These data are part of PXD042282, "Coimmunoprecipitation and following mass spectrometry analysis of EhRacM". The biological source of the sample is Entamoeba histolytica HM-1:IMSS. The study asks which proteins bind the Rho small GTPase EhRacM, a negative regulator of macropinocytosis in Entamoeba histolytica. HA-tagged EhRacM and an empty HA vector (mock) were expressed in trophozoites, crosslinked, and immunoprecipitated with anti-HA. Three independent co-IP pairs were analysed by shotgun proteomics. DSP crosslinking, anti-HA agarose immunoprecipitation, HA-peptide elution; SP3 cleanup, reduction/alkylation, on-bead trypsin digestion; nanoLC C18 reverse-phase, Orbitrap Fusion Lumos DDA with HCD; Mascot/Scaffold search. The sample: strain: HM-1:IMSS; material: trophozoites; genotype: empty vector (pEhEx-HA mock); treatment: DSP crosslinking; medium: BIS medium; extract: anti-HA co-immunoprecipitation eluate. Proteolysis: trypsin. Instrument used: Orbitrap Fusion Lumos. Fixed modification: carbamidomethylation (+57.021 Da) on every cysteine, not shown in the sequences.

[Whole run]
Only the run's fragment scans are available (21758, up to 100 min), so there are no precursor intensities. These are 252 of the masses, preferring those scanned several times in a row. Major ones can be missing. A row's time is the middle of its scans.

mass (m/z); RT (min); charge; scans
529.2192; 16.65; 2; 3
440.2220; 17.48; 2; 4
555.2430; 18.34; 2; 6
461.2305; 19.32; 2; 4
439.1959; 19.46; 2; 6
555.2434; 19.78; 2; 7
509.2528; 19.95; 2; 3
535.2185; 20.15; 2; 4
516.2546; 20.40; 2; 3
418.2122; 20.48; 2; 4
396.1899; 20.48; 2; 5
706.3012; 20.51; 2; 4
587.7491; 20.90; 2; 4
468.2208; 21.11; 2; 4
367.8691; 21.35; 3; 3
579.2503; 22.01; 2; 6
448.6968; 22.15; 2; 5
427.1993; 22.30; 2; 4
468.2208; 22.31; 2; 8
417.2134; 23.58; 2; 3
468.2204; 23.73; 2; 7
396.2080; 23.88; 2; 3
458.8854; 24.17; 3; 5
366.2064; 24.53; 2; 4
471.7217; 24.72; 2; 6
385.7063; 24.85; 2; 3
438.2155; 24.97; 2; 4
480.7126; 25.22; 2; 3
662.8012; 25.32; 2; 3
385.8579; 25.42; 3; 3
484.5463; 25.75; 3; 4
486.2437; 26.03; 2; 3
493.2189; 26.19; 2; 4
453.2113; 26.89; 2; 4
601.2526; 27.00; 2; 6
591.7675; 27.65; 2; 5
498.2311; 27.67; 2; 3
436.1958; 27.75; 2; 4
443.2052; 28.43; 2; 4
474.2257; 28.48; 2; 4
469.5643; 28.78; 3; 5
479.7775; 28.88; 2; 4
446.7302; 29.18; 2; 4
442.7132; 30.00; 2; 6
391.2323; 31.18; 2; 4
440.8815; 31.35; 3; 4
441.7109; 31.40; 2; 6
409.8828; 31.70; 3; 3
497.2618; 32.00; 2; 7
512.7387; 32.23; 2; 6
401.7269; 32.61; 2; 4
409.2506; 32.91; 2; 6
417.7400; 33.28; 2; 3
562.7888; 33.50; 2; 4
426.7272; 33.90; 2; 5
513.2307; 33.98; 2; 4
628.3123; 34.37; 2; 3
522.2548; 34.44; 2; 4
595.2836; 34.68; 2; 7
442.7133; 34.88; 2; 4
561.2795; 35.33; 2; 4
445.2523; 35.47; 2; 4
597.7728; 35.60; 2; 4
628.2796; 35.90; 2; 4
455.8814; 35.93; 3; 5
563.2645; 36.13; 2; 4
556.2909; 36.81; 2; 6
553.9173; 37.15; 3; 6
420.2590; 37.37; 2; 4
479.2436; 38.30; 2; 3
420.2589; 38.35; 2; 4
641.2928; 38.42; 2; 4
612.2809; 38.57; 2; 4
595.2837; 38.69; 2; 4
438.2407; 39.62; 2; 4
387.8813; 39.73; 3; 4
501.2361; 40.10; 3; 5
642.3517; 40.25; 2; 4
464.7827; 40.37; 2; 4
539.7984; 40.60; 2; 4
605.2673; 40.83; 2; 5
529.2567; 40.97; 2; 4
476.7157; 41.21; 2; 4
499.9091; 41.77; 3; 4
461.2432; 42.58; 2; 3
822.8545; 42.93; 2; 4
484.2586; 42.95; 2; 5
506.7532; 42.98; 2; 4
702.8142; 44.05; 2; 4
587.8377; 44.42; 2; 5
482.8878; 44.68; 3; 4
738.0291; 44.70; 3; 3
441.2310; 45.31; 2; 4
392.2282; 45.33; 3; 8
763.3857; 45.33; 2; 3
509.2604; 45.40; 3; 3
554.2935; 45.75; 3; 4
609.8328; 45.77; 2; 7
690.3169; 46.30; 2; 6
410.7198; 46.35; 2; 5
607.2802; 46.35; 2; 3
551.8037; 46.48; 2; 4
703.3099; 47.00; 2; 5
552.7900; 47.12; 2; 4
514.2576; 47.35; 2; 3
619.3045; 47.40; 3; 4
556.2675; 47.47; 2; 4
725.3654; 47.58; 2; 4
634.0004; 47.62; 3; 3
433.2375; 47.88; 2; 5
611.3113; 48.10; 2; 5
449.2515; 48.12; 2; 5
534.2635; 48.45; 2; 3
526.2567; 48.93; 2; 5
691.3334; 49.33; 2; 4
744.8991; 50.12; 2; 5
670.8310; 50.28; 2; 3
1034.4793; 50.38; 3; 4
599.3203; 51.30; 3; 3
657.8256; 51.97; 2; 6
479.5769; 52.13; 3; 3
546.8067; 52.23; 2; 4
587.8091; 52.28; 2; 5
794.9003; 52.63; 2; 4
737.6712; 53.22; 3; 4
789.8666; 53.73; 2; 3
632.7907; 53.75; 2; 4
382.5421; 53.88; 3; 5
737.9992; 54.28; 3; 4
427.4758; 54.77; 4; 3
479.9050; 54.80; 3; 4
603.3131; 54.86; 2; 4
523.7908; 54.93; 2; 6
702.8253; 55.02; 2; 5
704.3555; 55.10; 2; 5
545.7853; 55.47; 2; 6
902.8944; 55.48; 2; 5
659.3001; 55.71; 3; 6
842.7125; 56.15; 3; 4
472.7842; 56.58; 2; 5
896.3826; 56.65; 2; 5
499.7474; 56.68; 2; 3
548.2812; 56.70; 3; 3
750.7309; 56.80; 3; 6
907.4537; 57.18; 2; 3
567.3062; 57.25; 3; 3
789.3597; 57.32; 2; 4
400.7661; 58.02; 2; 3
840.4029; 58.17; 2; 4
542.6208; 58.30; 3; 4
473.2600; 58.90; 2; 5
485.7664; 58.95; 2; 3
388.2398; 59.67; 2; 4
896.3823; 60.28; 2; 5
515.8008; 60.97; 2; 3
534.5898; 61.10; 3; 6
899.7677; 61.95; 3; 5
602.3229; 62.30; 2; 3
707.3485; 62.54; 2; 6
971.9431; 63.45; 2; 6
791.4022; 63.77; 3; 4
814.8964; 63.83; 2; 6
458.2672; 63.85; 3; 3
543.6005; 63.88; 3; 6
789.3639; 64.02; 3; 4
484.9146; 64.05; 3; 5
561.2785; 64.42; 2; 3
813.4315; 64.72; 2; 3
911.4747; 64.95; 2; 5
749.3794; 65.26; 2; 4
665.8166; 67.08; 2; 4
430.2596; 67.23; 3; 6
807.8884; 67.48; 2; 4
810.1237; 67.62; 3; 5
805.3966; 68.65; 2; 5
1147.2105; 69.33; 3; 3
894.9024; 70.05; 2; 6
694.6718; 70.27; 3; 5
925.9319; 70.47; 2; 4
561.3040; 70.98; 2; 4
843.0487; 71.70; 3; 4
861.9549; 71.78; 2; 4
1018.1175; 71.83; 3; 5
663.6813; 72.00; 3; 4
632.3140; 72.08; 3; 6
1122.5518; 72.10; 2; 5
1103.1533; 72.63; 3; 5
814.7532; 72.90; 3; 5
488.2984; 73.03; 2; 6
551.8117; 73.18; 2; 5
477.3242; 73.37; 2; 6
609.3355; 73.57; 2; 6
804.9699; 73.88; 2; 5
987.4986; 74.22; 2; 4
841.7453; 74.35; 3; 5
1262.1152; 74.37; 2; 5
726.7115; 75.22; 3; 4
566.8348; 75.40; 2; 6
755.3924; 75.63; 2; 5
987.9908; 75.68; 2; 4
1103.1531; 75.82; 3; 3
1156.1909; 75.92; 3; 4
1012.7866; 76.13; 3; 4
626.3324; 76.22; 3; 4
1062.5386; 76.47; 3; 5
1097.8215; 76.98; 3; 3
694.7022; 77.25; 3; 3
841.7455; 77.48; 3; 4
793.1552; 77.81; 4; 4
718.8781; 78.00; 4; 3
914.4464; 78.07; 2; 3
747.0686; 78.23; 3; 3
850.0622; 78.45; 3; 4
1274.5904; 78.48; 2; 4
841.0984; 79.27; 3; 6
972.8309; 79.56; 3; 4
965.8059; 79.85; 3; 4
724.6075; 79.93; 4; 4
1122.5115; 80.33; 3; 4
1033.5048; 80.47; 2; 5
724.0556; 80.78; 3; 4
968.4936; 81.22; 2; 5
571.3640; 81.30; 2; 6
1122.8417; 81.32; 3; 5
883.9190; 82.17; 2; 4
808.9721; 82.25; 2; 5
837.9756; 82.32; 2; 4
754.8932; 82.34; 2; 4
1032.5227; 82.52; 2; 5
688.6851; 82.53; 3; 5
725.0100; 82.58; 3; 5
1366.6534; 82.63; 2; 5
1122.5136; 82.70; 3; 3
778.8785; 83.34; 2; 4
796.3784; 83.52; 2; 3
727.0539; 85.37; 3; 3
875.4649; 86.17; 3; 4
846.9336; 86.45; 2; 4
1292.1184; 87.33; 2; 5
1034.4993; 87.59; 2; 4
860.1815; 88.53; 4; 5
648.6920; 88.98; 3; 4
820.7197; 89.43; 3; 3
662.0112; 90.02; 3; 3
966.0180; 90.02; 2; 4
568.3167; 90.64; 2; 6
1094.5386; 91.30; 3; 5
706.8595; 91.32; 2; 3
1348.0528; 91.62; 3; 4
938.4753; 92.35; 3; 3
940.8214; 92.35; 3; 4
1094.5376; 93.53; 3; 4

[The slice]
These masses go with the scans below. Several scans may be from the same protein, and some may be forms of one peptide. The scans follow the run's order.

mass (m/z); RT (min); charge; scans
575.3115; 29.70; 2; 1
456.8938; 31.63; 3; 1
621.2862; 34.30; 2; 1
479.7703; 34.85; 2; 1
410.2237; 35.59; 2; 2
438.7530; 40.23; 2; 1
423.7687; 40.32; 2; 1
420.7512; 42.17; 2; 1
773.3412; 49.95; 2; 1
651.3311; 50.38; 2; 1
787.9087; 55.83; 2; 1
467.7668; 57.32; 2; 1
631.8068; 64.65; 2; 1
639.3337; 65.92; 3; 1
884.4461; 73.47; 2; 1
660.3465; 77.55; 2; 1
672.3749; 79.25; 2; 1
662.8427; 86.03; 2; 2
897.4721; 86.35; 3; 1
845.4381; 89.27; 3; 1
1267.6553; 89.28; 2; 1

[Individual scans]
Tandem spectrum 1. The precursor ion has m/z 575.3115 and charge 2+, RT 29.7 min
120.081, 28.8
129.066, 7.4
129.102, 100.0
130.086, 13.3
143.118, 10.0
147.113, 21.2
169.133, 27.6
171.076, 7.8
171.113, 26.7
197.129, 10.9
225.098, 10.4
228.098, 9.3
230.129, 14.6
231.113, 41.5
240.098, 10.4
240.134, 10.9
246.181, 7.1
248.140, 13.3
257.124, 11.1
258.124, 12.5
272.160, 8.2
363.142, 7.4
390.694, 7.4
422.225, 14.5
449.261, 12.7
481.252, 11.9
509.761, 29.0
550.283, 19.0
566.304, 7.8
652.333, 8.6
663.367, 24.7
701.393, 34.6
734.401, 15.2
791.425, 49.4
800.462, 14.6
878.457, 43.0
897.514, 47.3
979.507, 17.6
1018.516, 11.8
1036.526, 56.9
Annotated peaks:
129.066,GA internal
129.102,y1-H2O+
130.086,y1-NH3+
143.118,a2+
147.113,y1+
171.113,b2+
272.160,b3+
422.225,y4+
481.252,y10-H2O++
509.761,y11-H2O++
550.283,y5+
566.304,parent-H2O++
663.367,y6+
734.401,y7+
791.425,y8+
878.457,y9+
979.507,y10+
1018.516,y11-H2O+
1036.526,y11+
Best candidate: IGTSGALQSSTK (secure, 99%)
From: Purine nucleoside phosphorylase, putative (EHI_200080, C4M7M1)

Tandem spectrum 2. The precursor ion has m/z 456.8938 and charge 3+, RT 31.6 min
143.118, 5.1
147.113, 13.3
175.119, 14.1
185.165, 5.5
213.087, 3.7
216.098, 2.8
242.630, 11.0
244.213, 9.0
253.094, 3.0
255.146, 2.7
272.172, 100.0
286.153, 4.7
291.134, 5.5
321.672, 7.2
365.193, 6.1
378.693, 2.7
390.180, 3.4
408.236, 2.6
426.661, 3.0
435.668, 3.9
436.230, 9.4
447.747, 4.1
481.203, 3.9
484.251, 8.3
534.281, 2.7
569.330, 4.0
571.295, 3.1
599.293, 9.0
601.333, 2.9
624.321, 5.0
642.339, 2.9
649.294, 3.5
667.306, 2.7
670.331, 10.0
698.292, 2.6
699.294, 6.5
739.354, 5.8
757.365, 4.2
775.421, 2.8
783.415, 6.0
Annotated peaks:
175.119,y1+
213.087,PD internal
216.098,SQ internal
242.630,y4++
255.146,y2-NH3+
272.172,y2+
365.193,b4+
408.236,a5+
436.230,b5+
484.251,y4+
571.295,a6+
599.293,b6+
642.339,a7+
670.331,b7+
739.354,b8-H2O+
757.365,b8+
Best candidate: GGIHAYASQPDPR (secure, 99%)
From: Purine nucleoside phosphorylase, putative (EHI_200080, C4M7M1)

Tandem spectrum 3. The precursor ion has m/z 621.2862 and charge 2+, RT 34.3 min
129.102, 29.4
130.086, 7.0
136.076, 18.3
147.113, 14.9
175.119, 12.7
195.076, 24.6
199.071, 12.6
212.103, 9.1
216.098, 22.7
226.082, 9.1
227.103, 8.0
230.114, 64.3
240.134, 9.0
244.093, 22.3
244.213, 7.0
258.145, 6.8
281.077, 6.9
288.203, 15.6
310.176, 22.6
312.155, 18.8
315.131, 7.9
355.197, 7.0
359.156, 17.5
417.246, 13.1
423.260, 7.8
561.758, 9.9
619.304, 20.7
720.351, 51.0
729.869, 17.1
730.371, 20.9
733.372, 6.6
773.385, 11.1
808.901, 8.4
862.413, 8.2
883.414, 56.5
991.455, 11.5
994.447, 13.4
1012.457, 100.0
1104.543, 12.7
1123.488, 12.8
Annotated peaks:
136.076,immonium Y
175.119,y1+
212.103,b2-H2O+
230.114,b2+
288.203,y2+
359.156,b3+
417.246,y3+
561.758,y9-H2O++
619.304,y5+
720.351,y6+
883.414,y7+
994.447,y8-H2O+
1012.457,y8+
1123.488,y9-NH3+
Best candidate: TQEYTSDEIR (secure, 99%)
From: RuvB-like helicase (EHI_091070, C4M7P4)

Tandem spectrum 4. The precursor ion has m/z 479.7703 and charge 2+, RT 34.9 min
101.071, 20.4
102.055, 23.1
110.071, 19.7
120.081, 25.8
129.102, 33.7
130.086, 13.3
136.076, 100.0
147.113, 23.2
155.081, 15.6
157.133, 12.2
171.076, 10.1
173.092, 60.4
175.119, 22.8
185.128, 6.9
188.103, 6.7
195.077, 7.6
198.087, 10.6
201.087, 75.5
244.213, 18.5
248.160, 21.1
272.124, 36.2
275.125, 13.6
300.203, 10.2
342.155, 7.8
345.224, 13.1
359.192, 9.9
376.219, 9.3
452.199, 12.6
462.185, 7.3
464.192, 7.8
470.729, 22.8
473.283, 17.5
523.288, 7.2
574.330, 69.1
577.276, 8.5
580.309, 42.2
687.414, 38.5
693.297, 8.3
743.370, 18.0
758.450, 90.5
Annotated peaks:
101.071,immonium Q
102.055,immonium E
157.133,AL-CO internal
173.092,a2+
175.119,y1+
185.128,AL internal
201.087,b2+
272.124,b3+
345.224,y3+
473.283,y4+
574.330,y5+
687.414,y6+
758.450,y7+
Best candidate: AEALTQAVR (secure, 99%)
From: RuvB-like helicase (EHI_091070, C4M7P4)
Looks chimeric with: QSYGFQTK/2 at m/z 479.74, with y1+ 147.113, y2+ 248.160, y3+ 376.219, y4+ 523.288, y5+ 580.309, y6+ 743.370

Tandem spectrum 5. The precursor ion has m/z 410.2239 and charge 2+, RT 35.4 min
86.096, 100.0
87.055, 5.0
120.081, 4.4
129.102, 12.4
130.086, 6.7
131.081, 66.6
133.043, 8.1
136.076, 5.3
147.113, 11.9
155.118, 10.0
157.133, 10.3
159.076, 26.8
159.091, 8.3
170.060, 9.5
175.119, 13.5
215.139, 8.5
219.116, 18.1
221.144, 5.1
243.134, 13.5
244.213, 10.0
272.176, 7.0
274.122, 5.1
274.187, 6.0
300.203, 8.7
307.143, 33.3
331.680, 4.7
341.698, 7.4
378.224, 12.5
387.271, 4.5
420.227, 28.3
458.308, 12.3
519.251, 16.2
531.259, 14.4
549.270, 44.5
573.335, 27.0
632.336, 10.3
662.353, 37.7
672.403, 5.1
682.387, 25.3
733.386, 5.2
Annotated peaks:
86.096,immonium L/I
175.119,y1+
219.116,a2+
221.144,y4-NH3++
274.187,y2+
378.224,parent-CH4SO++
387.271,y3+
458.308,y4+
573.335,y5+
672.403,y6+
Best candidate: M[Oxidation]VDALVR (secure, 99%)
From: Purine nucleoside phosphorylase, putative (EHI_200080, C4M7M1)

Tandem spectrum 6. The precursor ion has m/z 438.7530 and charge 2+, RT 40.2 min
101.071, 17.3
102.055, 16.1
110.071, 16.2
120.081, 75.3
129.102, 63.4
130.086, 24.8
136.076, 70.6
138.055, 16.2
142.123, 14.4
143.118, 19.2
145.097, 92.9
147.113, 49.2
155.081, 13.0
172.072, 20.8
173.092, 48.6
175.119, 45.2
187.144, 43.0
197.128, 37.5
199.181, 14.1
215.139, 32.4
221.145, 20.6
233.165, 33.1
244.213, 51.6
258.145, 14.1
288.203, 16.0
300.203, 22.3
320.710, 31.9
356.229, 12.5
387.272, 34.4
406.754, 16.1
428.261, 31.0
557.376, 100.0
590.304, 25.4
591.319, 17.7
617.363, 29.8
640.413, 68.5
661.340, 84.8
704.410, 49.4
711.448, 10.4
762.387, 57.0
Annotated peaks:
145.097,a2+
155.081,b2-H2O+
173.092,b2+
175.119,y1+
288.203,y2+
387.272,y3+
406.754,parent-CH4SO++
557.376,y5+
640.413,y6-CH4SO+
704.410,y6+
711.448,y7-CH4SO+
Best candidate: TAM[Oxidation]GIVLR (secure, 99%)
From: RuvB-like helicase (EHI_091070, C4M7P4)

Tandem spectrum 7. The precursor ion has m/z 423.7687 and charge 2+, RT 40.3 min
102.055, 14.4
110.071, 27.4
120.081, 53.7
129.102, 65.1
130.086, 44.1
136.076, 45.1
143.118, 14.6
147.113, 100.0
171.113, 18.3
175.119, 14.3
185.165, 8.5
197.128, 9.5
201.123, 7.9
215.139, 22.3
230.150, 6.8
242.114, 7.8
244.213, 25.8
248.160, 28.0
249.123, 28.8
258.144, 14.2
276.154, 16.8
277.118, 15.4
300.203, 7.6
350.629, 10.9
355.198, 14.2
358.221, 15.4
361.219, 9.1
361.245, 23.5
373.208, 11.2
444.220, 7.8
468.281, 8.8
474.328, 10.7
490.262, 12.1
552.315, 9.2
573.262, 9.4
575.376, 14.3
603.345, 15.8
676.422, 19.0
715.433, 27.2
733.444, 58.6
Annotated peaks:
129.102,y1-H2O+
130.086,y1-NH3+
143.118,a2+
147.113,y1+
171.113,b2+
197.128,TI-H2O internal
215.139,TI internal
230.150,y2-H2O+
248.160,y2+
355.198,b4-H2O+
358.221,y7-H2O++
361.245,y3+
373.208,b4+
468.281,b5-H2O+
474.328,y4+
575.376,y5+
676.422,y6+
715.433,y7-H2O+
733.444,y7+
Best candidate: LGTTIITK (secure, 99%)
From: Purine nucleoside phosphorylase, putative (EHI_200080, C4M7M1)

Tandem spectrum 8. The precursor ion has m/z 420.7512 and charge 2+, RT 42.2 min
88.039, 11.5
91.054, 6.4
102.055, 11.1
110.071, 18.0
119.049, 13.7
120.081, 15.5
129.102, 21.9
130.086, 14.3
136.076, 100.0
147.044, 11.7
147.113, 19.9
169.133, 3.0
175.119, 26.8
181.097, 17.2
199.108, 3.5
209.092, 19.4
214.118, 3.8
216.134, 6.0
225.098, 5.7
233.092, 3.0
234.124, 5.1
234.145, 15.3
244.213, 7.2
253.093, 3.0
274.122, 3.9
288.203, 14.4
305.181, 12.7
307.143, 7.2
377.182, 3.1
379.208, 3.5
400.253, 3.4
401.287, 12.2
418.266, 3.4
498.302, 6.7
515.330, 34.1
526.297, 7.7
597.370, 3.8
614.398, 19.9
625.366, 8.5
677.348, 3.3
Annotated peaks:
102.055,a1+
175.119,y1+
199.108,a2+
209.092,b2-H2O+
288.203,y2+
401.287,y3+
498.302,y4-NH3+
515.330,y4+
597.370,y5-NH3+
614.398,y5+
Best candidate: EPVNIIR (secure, 98%)
From: Purine nucleoside phosphorylase, putative (EHI_200080, C4M7M1)

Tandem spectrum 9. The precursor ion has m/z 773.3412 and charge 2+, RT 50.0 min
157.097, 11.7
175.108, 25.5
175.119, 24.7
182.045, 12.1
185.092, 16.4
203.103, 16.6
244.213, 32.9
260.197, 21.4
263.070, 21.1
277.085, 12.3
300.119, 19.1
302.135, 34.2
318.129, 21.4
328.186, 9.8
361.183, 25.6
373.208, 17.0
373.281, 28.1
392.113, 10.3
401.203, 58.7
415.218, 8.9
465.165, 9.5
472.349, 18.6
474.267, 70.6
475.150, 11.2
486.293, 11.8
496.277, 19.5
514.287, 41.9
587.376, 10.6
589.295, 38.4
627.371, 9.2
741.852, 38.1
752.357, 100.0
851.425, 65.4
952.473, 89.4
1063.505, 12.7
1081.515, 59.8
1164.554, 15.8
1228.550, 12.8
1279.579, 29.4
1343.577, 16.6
Annotated peaks:
175.108,a2+
175.119,y1+
185.092,b2-H2O+
203.103,b2+
263.070,DM[Oxidation] internal
277.085,M[Oxidation]E internal
300.119,b3-H2O+
318.129,b3+
361.183,y3+
392.113,DM[Oxidation]E internal
465.165,b4+
474.267,y4+
589.295,y5+
752.357,y6+
851.425,y7+
952.473,y8+
1063.505,y9-H2O+
1081.515,y9+
1164.554,y10-CH4SO+
1228.550,y10+
1279.579,y11-CH4SO+
1343.577,y11+
Best candidate: TTDM[Oxidation]ETVYDLGER (secure, 99%)
From: RuvB-like helicase (EHI_091070, C4M7P4)

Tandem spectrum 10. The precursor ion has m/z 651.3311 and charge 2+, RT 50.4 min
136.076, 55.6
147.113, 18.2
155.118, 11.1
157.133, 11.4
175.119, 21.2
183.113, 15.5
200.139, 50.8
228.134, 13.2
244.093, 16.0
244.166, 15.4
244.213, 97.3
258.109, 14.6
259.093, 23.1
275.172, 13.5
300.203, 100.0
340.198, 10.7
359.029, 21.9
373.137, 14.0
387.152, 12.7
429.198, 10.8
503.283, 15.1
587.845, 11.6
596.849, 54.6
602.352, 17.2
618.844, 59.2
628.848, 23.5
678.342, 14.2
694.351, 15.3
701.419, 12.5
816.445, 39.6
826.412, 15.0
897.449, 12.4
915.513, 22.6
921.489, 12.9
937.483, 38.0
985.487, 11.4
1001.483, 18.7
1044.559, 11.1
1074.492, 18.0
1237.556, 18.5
Annotated peaks:
147.113,y1+
258.109,b3+
275.172,y2+
387.152,b4+
503.283,y4+
602.352,y5+
701.419,y6+
816.445,y7+
915.513,y8+
1044.559,y9+
Best candidate: GAEEVDVVDIQK (secure, 99%)
From: RuvB-like helicase (EHI_091070, C4M7P4)

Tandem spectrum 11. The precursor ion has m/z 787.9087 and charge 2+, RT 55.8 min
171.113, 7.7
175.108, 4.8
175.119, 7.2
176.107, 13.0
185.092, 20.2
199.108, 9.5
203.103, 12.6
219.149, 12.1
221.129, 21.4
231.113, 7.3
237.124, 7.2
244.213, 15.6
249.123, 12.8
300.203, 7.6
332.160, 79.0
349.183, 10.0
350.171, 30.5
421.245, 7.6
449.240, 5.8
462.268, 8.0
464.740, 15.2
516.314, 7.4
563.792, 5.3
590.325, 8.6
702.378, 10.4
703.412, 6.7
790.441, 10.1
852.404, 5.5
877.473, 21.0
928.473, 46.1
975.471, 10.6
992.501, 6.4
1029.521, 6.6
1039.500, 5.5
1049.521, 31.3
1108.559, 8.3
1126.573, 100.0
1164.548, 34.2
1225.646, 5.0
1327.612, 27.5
Annotated peaks:
171.113,PT-CO internal
175.108,a2+
185.092,b2-H2O+
199.108,PT internal
203.103,b2+
221.129,TF-CO internal
231.113,TF-H2O internal
249.123,TF internal
332.160,b3-H2O+
350.171,b3+
421.245,a4+
449.240,b4+
464.740,y8++
516.314,y4+
563.792,y10++
702.378,y6+
928.473,y8+
1029.521,y9+
1108.559,y10-H2O+
1126.573,y10+
1225.646,y11+
Best candidate: TTFVPTPEGELQQK (secure, 99%)
From: RuvB-like helicase (EHI_091070, C4M7P4)

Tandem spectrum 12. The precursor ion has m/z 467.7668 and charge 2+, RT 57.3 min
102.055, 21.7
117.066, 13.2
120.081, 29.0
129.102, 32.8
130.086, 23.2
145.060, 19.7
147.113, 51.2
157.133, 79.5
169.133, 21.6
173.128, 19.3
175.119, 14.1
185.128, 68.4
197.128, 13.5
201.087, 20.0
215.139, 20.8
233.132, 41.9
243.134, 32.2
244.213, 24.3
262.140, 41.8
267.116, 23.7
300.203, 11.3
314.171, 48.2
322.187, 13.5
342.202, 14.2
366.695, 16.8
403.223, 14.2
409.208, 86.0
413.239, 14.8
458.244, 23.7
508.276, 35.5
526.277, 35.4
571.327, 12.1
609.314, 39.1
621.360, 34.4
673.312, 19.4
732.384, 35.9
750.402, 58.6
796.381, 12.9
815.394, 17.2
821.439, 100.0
Annotated peaks:
102.055,immonium E
120.081,immonium F
129.102,y1-H2O+
130.086,y1-NH3+
147.113,y1+
157.133,a2+
185.128,b2+
201.087,AE internal
215.139,EL-CO internal
243.134,EL internal
262.140,y2+
314.171,b3+
342.202,ELV internal
409.208,y3+
413.239,AELV internal
508.276,y4+
621.360,y5+
750.402,y6+
821.439,y7+
Best candidate: IAELVFDK (secure, 99%)
From: Purine nucleoside phosphorylase, putative (EHI_200080, C4M7M1)

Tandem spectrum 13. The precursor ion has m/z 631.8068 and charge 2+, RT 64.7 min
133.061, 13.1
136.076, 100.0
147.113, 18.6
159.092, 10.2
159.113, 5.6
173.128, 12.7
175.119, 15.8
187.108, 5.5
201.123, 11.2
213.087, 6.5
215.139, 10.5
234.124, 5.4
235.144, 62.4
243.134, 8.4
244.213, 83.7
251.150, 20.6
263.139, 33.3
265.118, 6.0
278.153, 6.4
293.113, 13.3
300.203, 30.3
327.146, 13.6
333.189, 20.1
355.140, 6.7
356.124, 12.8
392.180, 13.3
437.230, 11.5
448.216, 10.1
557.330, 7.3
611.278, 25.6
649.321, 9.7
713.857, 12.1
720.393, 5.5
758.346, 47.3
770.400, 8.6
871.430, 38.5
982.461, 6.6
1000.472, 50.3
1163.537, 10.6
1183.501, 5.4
Annotated peaks:
136.076,immonium Y
175.119,y1+
215.139,EL-CO internal
235.144,a2+
243.134,EL internal
263.139,b2+
265.118,YE-CO internal
293.113,YE internal
333.189,y3+
392.180,b3+
448.216,y4+
611.278,y5+
758.346,y6+
871.430,y7+
982.461,y8-H2O+
1000.472,y8+
1163.537,y9+
Best candidate: VYELFYDASR (secure, 99%)
From: RuvB-like helicase (EHI_091070, C4M7P4)

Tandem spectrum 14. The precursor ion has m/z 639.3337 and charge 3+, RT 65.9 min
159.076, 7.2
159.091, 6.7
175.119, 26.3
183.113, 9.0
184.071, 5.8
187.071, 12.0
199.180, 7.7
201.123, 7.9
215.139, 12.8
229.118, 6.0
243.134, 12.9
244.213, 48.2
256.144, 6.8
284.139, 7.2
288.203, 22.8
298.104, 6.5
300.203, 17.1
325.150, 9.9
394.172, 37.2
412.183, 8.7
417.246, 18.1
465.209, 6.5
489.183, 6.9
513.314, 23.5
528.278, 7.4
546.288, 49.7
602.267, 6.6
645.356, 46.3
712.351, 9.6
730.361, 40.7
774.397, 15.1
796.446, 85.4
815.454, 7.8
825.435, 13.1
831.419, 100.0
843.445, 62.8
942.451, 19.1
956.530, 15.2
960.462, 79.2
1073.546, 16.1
Annotated peaks:
159.076,EG-CO internal
175.119,y1+
187.071,EG internal
201.123,EV-CO internal
215.139,EI-CO internal
229.118,EV internal
243.134,EI internal
288.203,y2+
417.246,y3+
489.183,EETE internal
528.278,y4-H2O+
546.288,y4+
645.356,y5+
712.351,b6-H2O+
730.361,b6+
774.397,y6+
815.454,a7+
825.435,b7-H2O+
831.419,y7+
843.445,b7+
942.451,y8-H2O+
956.530,b8+
960.462,y8+
1073.546,y9+
Best candidate: IKEETEIIEGEVEELR (secure, 99%)
From: RuvB-like helicase (EHI_091070, C4M7P4)

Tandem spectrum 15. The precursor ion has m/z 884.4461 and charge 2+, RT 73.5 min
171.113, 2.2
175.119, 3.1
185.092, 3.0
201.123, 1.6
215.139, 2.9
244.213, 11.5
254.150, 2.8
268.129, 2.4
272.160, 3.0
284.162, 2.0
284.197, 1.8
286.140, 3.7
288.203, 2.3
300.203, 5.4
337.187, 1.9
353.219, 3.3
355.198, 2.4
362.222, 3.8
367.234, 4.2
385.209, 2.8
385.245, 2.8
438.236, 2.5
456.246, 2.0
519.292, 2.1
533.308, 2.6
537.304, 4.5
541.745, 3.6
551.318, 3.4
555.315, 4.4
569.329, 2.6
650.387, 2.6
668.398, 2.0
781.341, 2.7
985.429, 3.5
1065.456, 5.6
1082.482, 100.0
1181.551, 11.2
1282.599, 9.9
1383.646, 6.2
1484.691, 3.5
Annotated peaks:
171.113,b2+
175.119,y1+
201.123,TV internal
215.139,IT internal
254.150,VPG internal
272.160,GIT internal
284.197,b3+
355.198,TVPG internal
367.234,b4-H2O+
385.245,b4+
541.745,y9++
569.329,b6-H2O+
668.398,b7-H2O+
781.341,y6+
985.429,y8+
1065.456,y9-NH3+
1082.482,y9+
1181.551,y10+
1282.599,y11+
1383.646,y12+
1484.691,y13+
Best candidate: LGITTTVPGFFNCQGR (secure, 99%)
From: Purine nucleoside phosphorylase, putative (EHI_200080, C4M7M1)

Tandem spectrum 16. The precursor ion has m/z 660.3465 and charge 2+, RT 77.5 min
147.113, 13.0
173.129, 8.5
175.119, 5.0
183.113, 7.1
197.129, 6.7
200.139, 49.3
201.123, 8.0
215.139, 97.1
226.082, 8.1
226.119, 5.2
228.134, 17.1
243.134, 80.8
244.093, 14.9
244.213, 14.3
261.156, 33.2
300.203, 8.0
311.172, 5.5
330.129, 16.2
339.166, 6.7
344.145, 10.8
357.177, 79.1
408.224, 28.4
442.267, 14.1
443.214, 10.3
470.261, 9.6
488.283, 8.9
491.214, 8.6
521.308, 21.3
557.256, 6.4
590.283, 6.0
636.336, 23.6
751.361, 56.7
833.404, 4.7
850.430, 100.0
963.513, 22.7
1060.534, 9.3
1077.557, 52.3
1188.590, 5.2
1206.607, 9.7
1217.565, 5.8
Annotated peaks:
147.113,y1+
200.139,NI-CO internal
215.139,a2+
226.082,EN-H2O internal
228.134,NI internal
243.134,b2+
244.093,EN internal
261.156,y2+
330.129,VDD internal
339.166,b3-H2O+
344.145,DDL internal
357.177,b3+
408.224,y3+
442.267,a4+
443.214,IVDD internal
470.261,b4+
491.214,DDLF internal
521.308,y4+
636.336,y5+
751.361,y6+
833.404,y7-NH3+
850.430,y7+
963.513,y8+
1060.534,y9-NH3+
1077.557,y9+
1188.590,y10-H2O+
1206.607,y10+
Best candidate: LENIVDDLFNK (secure, 99%)
From: Purine nucleoside phosphorylase, putative (EHI_200080, C4M7M1)

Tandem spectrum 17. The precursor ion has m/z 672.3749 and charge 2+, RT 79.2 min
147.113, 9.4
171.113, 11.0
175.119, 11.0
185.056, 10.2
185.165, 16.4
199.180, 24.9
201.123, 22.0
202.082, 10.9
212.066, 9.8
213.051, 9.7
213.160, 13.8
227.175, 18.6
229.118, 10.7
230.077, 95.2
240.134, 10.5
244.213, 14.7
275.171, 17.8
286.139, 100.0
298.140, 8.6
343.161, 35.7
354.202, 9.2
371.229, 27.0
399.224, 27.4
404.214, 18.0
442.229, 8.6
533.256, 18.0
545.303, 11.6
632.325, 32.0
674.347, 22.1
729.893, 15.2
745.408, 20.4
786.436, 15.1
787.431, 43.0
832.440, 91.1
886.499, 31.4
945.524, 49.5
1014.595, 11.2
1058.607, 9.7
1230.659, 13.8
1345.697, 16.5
Annotated peaks:
147.113,y1+
171.113,b2+
185.165,IV-CO internal
199.180,LL-CO internal
201.123,y2-NH3+
213.160,IV internal
227.175,LL internal
229.118,DL internal
275.171,y3+
286.139,b3+
371.229,a4+
399.224,b4+
404.214,y4+
533.256,y5+
632.325,y6+
745.408,y7+
832.440,y8+
945.524,y9+
1058.607,y10+
1230.659,y12+
Best candidate: LGDLLSIVEEGAK (secure, 99%)
From: 3' exoribonuclease family protein (EHI_040320, C4M2G1)
Looks chimeric with: DNLVILSDEKVLEELQR/3 at m/z 671.70, with y1+ 175.119, b2+ 230.077, b3+ 343.161, b4+ 442.229, y4+ 545.303, y5+ 674.347, y6+ 787.431, y7+ 886.499, y8+ 1014.595, y11+ 1345.697

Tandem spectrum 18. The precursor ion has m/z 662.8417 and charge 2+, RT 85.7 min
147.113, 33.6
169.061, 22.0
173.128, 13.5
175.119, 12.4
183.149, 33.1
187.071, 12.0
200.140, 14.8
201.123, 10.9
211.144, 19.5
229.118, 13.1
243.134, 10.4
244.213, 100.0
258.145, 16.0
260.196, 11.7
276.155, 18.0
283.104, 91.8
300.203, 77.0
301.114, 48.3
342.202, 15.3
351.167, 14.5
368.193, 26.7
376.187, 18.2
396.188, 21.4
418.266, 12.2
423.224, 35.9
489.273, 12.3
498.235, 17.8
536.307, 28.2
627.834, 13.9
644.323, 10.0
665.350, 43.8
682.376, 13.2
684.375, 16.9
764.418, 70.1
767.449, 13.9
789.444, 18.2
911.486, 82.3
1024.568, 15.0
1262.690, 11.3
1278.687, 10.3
Annotated peaks:
147.113,y1+
169.061,b2-H2O+
187.071,b2+
201.123,VE-CO internal
229.118,VE internal
243.134,EL internal
258.145,y2-H2O+
276.155,y2+
283.104,b3-H2O+
301.114,b3+
342.202,VEL internal
376.187,FVE internal
396.188,b4-H2O+
423.224,y3+
489.273,LFVE internal
536.307,y4+
665.350,y5+
764.418,y6+
911.486,y7+
1024.568,y8+
Best candidate: EGNLFVELFEK (secure, 99%)
From: Calponin-homology (CH) domain-containing protein (EHI_188840, C4M2V1)

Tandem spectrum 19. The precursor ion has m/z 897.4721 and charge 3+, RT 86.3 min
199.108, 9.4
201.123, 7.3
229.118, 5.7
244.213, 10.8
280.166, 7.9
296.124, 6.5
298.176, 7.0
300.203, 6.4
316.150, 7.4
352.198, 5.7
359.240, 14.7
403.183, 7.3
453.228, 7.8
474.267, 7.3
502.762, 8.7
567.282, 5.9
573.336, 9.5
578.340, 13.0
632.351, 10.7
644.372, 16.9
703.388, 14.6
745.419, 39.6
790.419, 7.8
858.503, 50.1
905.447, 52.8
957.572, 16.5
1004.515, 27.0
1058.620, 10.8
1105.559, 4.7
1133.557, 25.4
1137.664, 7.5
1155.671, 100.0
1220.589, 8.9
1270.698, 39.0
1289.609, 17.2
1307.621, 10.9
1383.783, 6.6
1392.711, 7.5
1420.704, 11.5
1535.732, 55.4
Annotated peaks:
199.108,PT internal
201.123,SL internal
229.118,VE internal
280.166,PTV-H2O internal
298.176,PTV internal
316.150,VES internal
352.198,b6++
359.240,y3+
403.183,VESS internal
453.228,b8++
474.267,y4+
502.762,b9++
567.282,b10++
573.336,y5+
578.340,y11++
632.351,b5+
644.372,y6+
703.388,b6+
745.419,y7+
790.419,b7+
858.503,y8+
905.447,b8+
957.572,y9+
1004.515,b9+
1058.620,y10+
1105.559,a10+
1133.557,b10+
1137.664,y11-H2O+
1155.671,y11+
1220.589,b11+
1270.698,y12+
1289.609,b12-H2O+
1307.621,b12+
1383.783,y13+
1392.711,a13+
1420.704,b13+
1535.732,b14+
Best candidate: RLNTFASDVESSLDPTVLTAVDALR (secure, 99%)
From: Purine nucleoside phosphorylase, putative (EHI_200080, C4M7M1)

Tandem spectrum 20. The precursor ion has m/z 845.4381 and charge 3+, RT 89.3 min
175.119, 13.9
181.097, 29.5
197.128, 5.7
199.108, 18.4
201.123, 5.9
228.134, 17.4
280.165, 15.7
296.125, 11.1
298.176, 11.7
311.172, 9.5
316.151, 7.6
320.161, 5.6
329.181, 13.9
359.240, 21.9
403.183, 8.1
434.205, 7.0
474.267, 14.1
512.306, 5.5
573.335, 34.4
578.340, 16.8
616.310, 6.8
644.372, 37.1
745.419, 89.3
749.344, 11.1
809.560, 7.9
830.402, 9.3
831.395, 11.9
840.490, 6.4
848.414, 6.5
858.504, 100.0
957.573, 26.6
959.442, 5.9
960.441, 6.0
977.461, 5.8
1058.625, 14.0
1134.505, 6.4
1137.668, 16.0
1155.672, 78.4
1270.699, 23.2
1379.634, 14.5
Against scan 19, this peptide measures about 156.10 Da lighter. The peaks in common include scan 19's y6+, y7+, y8+, y9+, y10+, y11+, y11++ and y12+. Moved by the same mass: that scan's b8+ to 749.344 (b7+ here), b9+ to 848.414 (b8+ here), b10+ to 977.461 (b9+ here), b14+ to 1379.634 (b13+ here).
Annotated peaks:
175.119,y1+
181.097,PT-H2O internal
199.108,PT internal
201.123,SL internal
228.134,b2+
280.165,PTV-H2O internal
298.176,PTV internal
311.172,b3-H2O+
316.151,VES internal
320.161,TFA internal
329.181,b3+
359.240,y3+
403.183,VESS internal
434.205,NTFA internal
474.267,y4+
512.306,PTVLT internal
573.335,y5+
578.340,y11++
616.310,b6-H2O+
644.372,y6+
745.419,y7+
749.344,b7+
830.402,b8-H2O+
831.395,b8-NH3+
840.490,y8-H2O+
848.414,b8+
858.504,y8+
957.573,y9+
959.442,b9-H2O+
960.441,b9-H2O+ isotope
977.461,b9+
1058.625,y10+
1134.505,b11-NH3+
1137.668,y11-H2O+
1155.672,y11+
1270.699,y12+
1379.634,b13+
Best candidate: LNTFASDVESSLDPTVLTAVDALR (secure, 99%)
From: Purine nucleoside phosphorylase, putative (EHI_200080, C4M7M1)

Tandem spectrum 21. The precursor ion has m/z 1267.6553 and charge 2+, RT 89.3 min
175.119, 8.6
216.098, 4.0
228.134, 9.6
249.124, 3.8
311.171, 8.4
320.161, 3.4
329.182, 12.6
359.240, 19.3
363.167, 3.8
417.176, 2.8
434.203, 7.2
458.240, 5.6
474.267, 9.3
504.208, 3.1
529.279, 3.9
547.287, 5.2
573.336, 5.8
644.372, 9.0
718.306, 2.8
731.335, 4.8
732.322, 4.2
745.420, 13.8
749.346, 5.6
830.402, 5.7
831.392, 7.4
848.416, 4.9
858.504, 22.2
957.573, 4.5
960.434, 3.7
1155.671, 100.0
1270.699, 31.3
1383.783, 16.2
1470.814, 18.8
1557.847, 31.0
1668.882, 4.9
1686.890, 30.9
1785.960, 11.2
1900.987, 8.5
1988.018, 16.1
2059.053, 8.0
Same neutral mass as scan 20, at another charge and at about the same time. Recurring here: that scan's y4+, y5+, y6+, y7+, y8+, y9+, y11+ and y12+.
Annotated peaks:
175.119,y1+
216.098,NT internal
228.134,b2+
249.124,TF internal
311.171,b3-H2O+
320.161,TFA internal
329.182,b3+
359.240,y3+
363.167,NTF internal
434.203,NTFA internal
458.240,b4-H2O+
474.267,y4+
529.279,b5-H2O+
547.287,b5+
573.336,y5+
644.372,y6+
731.335,b7-H2O+
732.322,b7-NH3+
745.420,y7+
749.346,b7+
830.402,b8-H2O+
831.392,b8-NH3+
848.416,b8+
858.504,y8+
957.573,y9+
960.434,b9-NH3+
1155.671,y11+
1270.699,y12+
1383.783,y13+
1470.814,y14+
1557.847,y15+
1668.882,y16-H2O+
1686.890,y16+
1785.960,y17+
1900.987,y18+
1988.018,y19+
2059.053,y20+
Best candidate: LNTFASDVESSLDPTVLTAVDALR (secure, 99%)
From: Purine nucleoside phosphorylase, putative (EHI_200080, C4M7M1)

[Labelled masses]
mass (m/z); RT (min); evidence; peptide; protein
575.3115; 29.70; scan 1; IGTSGALQSSTK; Purine nucleoside phosphorylase, putative (C4M7M1)
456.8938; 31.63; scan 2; GGIHAYASQPDPR; Purine nucleoside phosphorylase, putative (C4M7M1)
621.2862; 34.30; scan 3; TQEYTSDEIR; RuvB-like helicase (C4M7P4)
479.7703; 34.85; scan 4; AEALTQAVR; RuvB-like helicase (C4M7P4)
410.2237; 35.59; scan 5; M[Oxidation]VDALVR; Purine nucleoside phosphorylase, putative (C4M7M1)
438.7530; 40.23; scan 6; TAM[Oxidation]GIVLR; RuvB-like helicase (C4M7P4)
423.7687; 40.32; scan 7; LGTTIITK; Purine nucleoside phosphorylase, putative (C4M7M1)
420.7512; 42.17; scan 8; EPVNIIR; Purine nucleoside phosphorylase, putative (C4M7M1)
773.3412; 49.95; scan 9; TTDM[Oxidation]ETVYDLGER; RuvB-like helicase (C4M7P4)
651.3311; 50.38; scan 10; GAEEVDVVDIQK; RuvB-like helicase (C4M7P4)
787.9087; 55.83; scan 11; TTFVPTPEGELQQK; RuvB-like helicase (C4M7P4)
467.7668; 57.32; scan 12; IAELVFDK; Purine nucleoside phosphorylase, putative (C4M7M1)
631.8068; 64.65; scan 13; VYELFYDASR; RuvB-like helicase (C4M7P4)
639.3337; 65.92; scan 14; IKEETEIIEGEVEELR; RuvB-like helicase (C4M7P4)
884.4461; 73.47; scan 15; LGITTTVPGFFNCQGR; Purine nucleoside phosphorylase, putative (C4M7M1)
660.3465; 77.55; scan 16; LENIVDDLFNK; Purine nucleoside phosphorylase, putative (C4M7M1)
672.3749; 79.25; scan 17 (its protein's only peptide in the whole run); LGDLLSIVEEGAK; 3' exoribonuclease family protein (C4M2G1) (rests on one peptide)
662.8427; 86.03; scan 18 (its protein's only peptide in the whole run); EGNLFVELFEK; Calponin-homology (CH) domain-containing protein (C4M2V1) (rests on one peptide)
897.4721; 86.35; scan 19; RLNTFASDVESSLDPTVLTAVDALR; Purine nucleoside phosphorylase, putative (C4M7M1)
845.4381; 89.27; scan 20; LNTFASDVESSLDPTVLTAVDALR; Purine nucleoside phosphorylase, putative (C4M7M1)
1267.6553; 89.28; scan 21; LNTFASDVESSLDPTVLTAVDALR; Purine nucleoside phosphorylase, putative (C4M7M1)

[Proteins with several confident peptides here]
- Scans 1, 2, 5, 7, 8, 12, 15, 16, 19, 20 and 21: 10 peptides of Purine nucleoside phosphorylase, putative (EHI_200080, C4M7M1). These scans cover residues 43-50, 113-139, 163-173, 183-202, 213-228 and 287-311 of its 318 residues.
- Scans 3, 4, 6, 9, 10, 11, 13 and 14: 8 peptides of RuvB-like helicase (EHI_091070, C4M7P4). These scans cover residues 53-60, 115-123, 130-145, 162-174, 219-232, 356-365 and 414-435 of its 449 residues.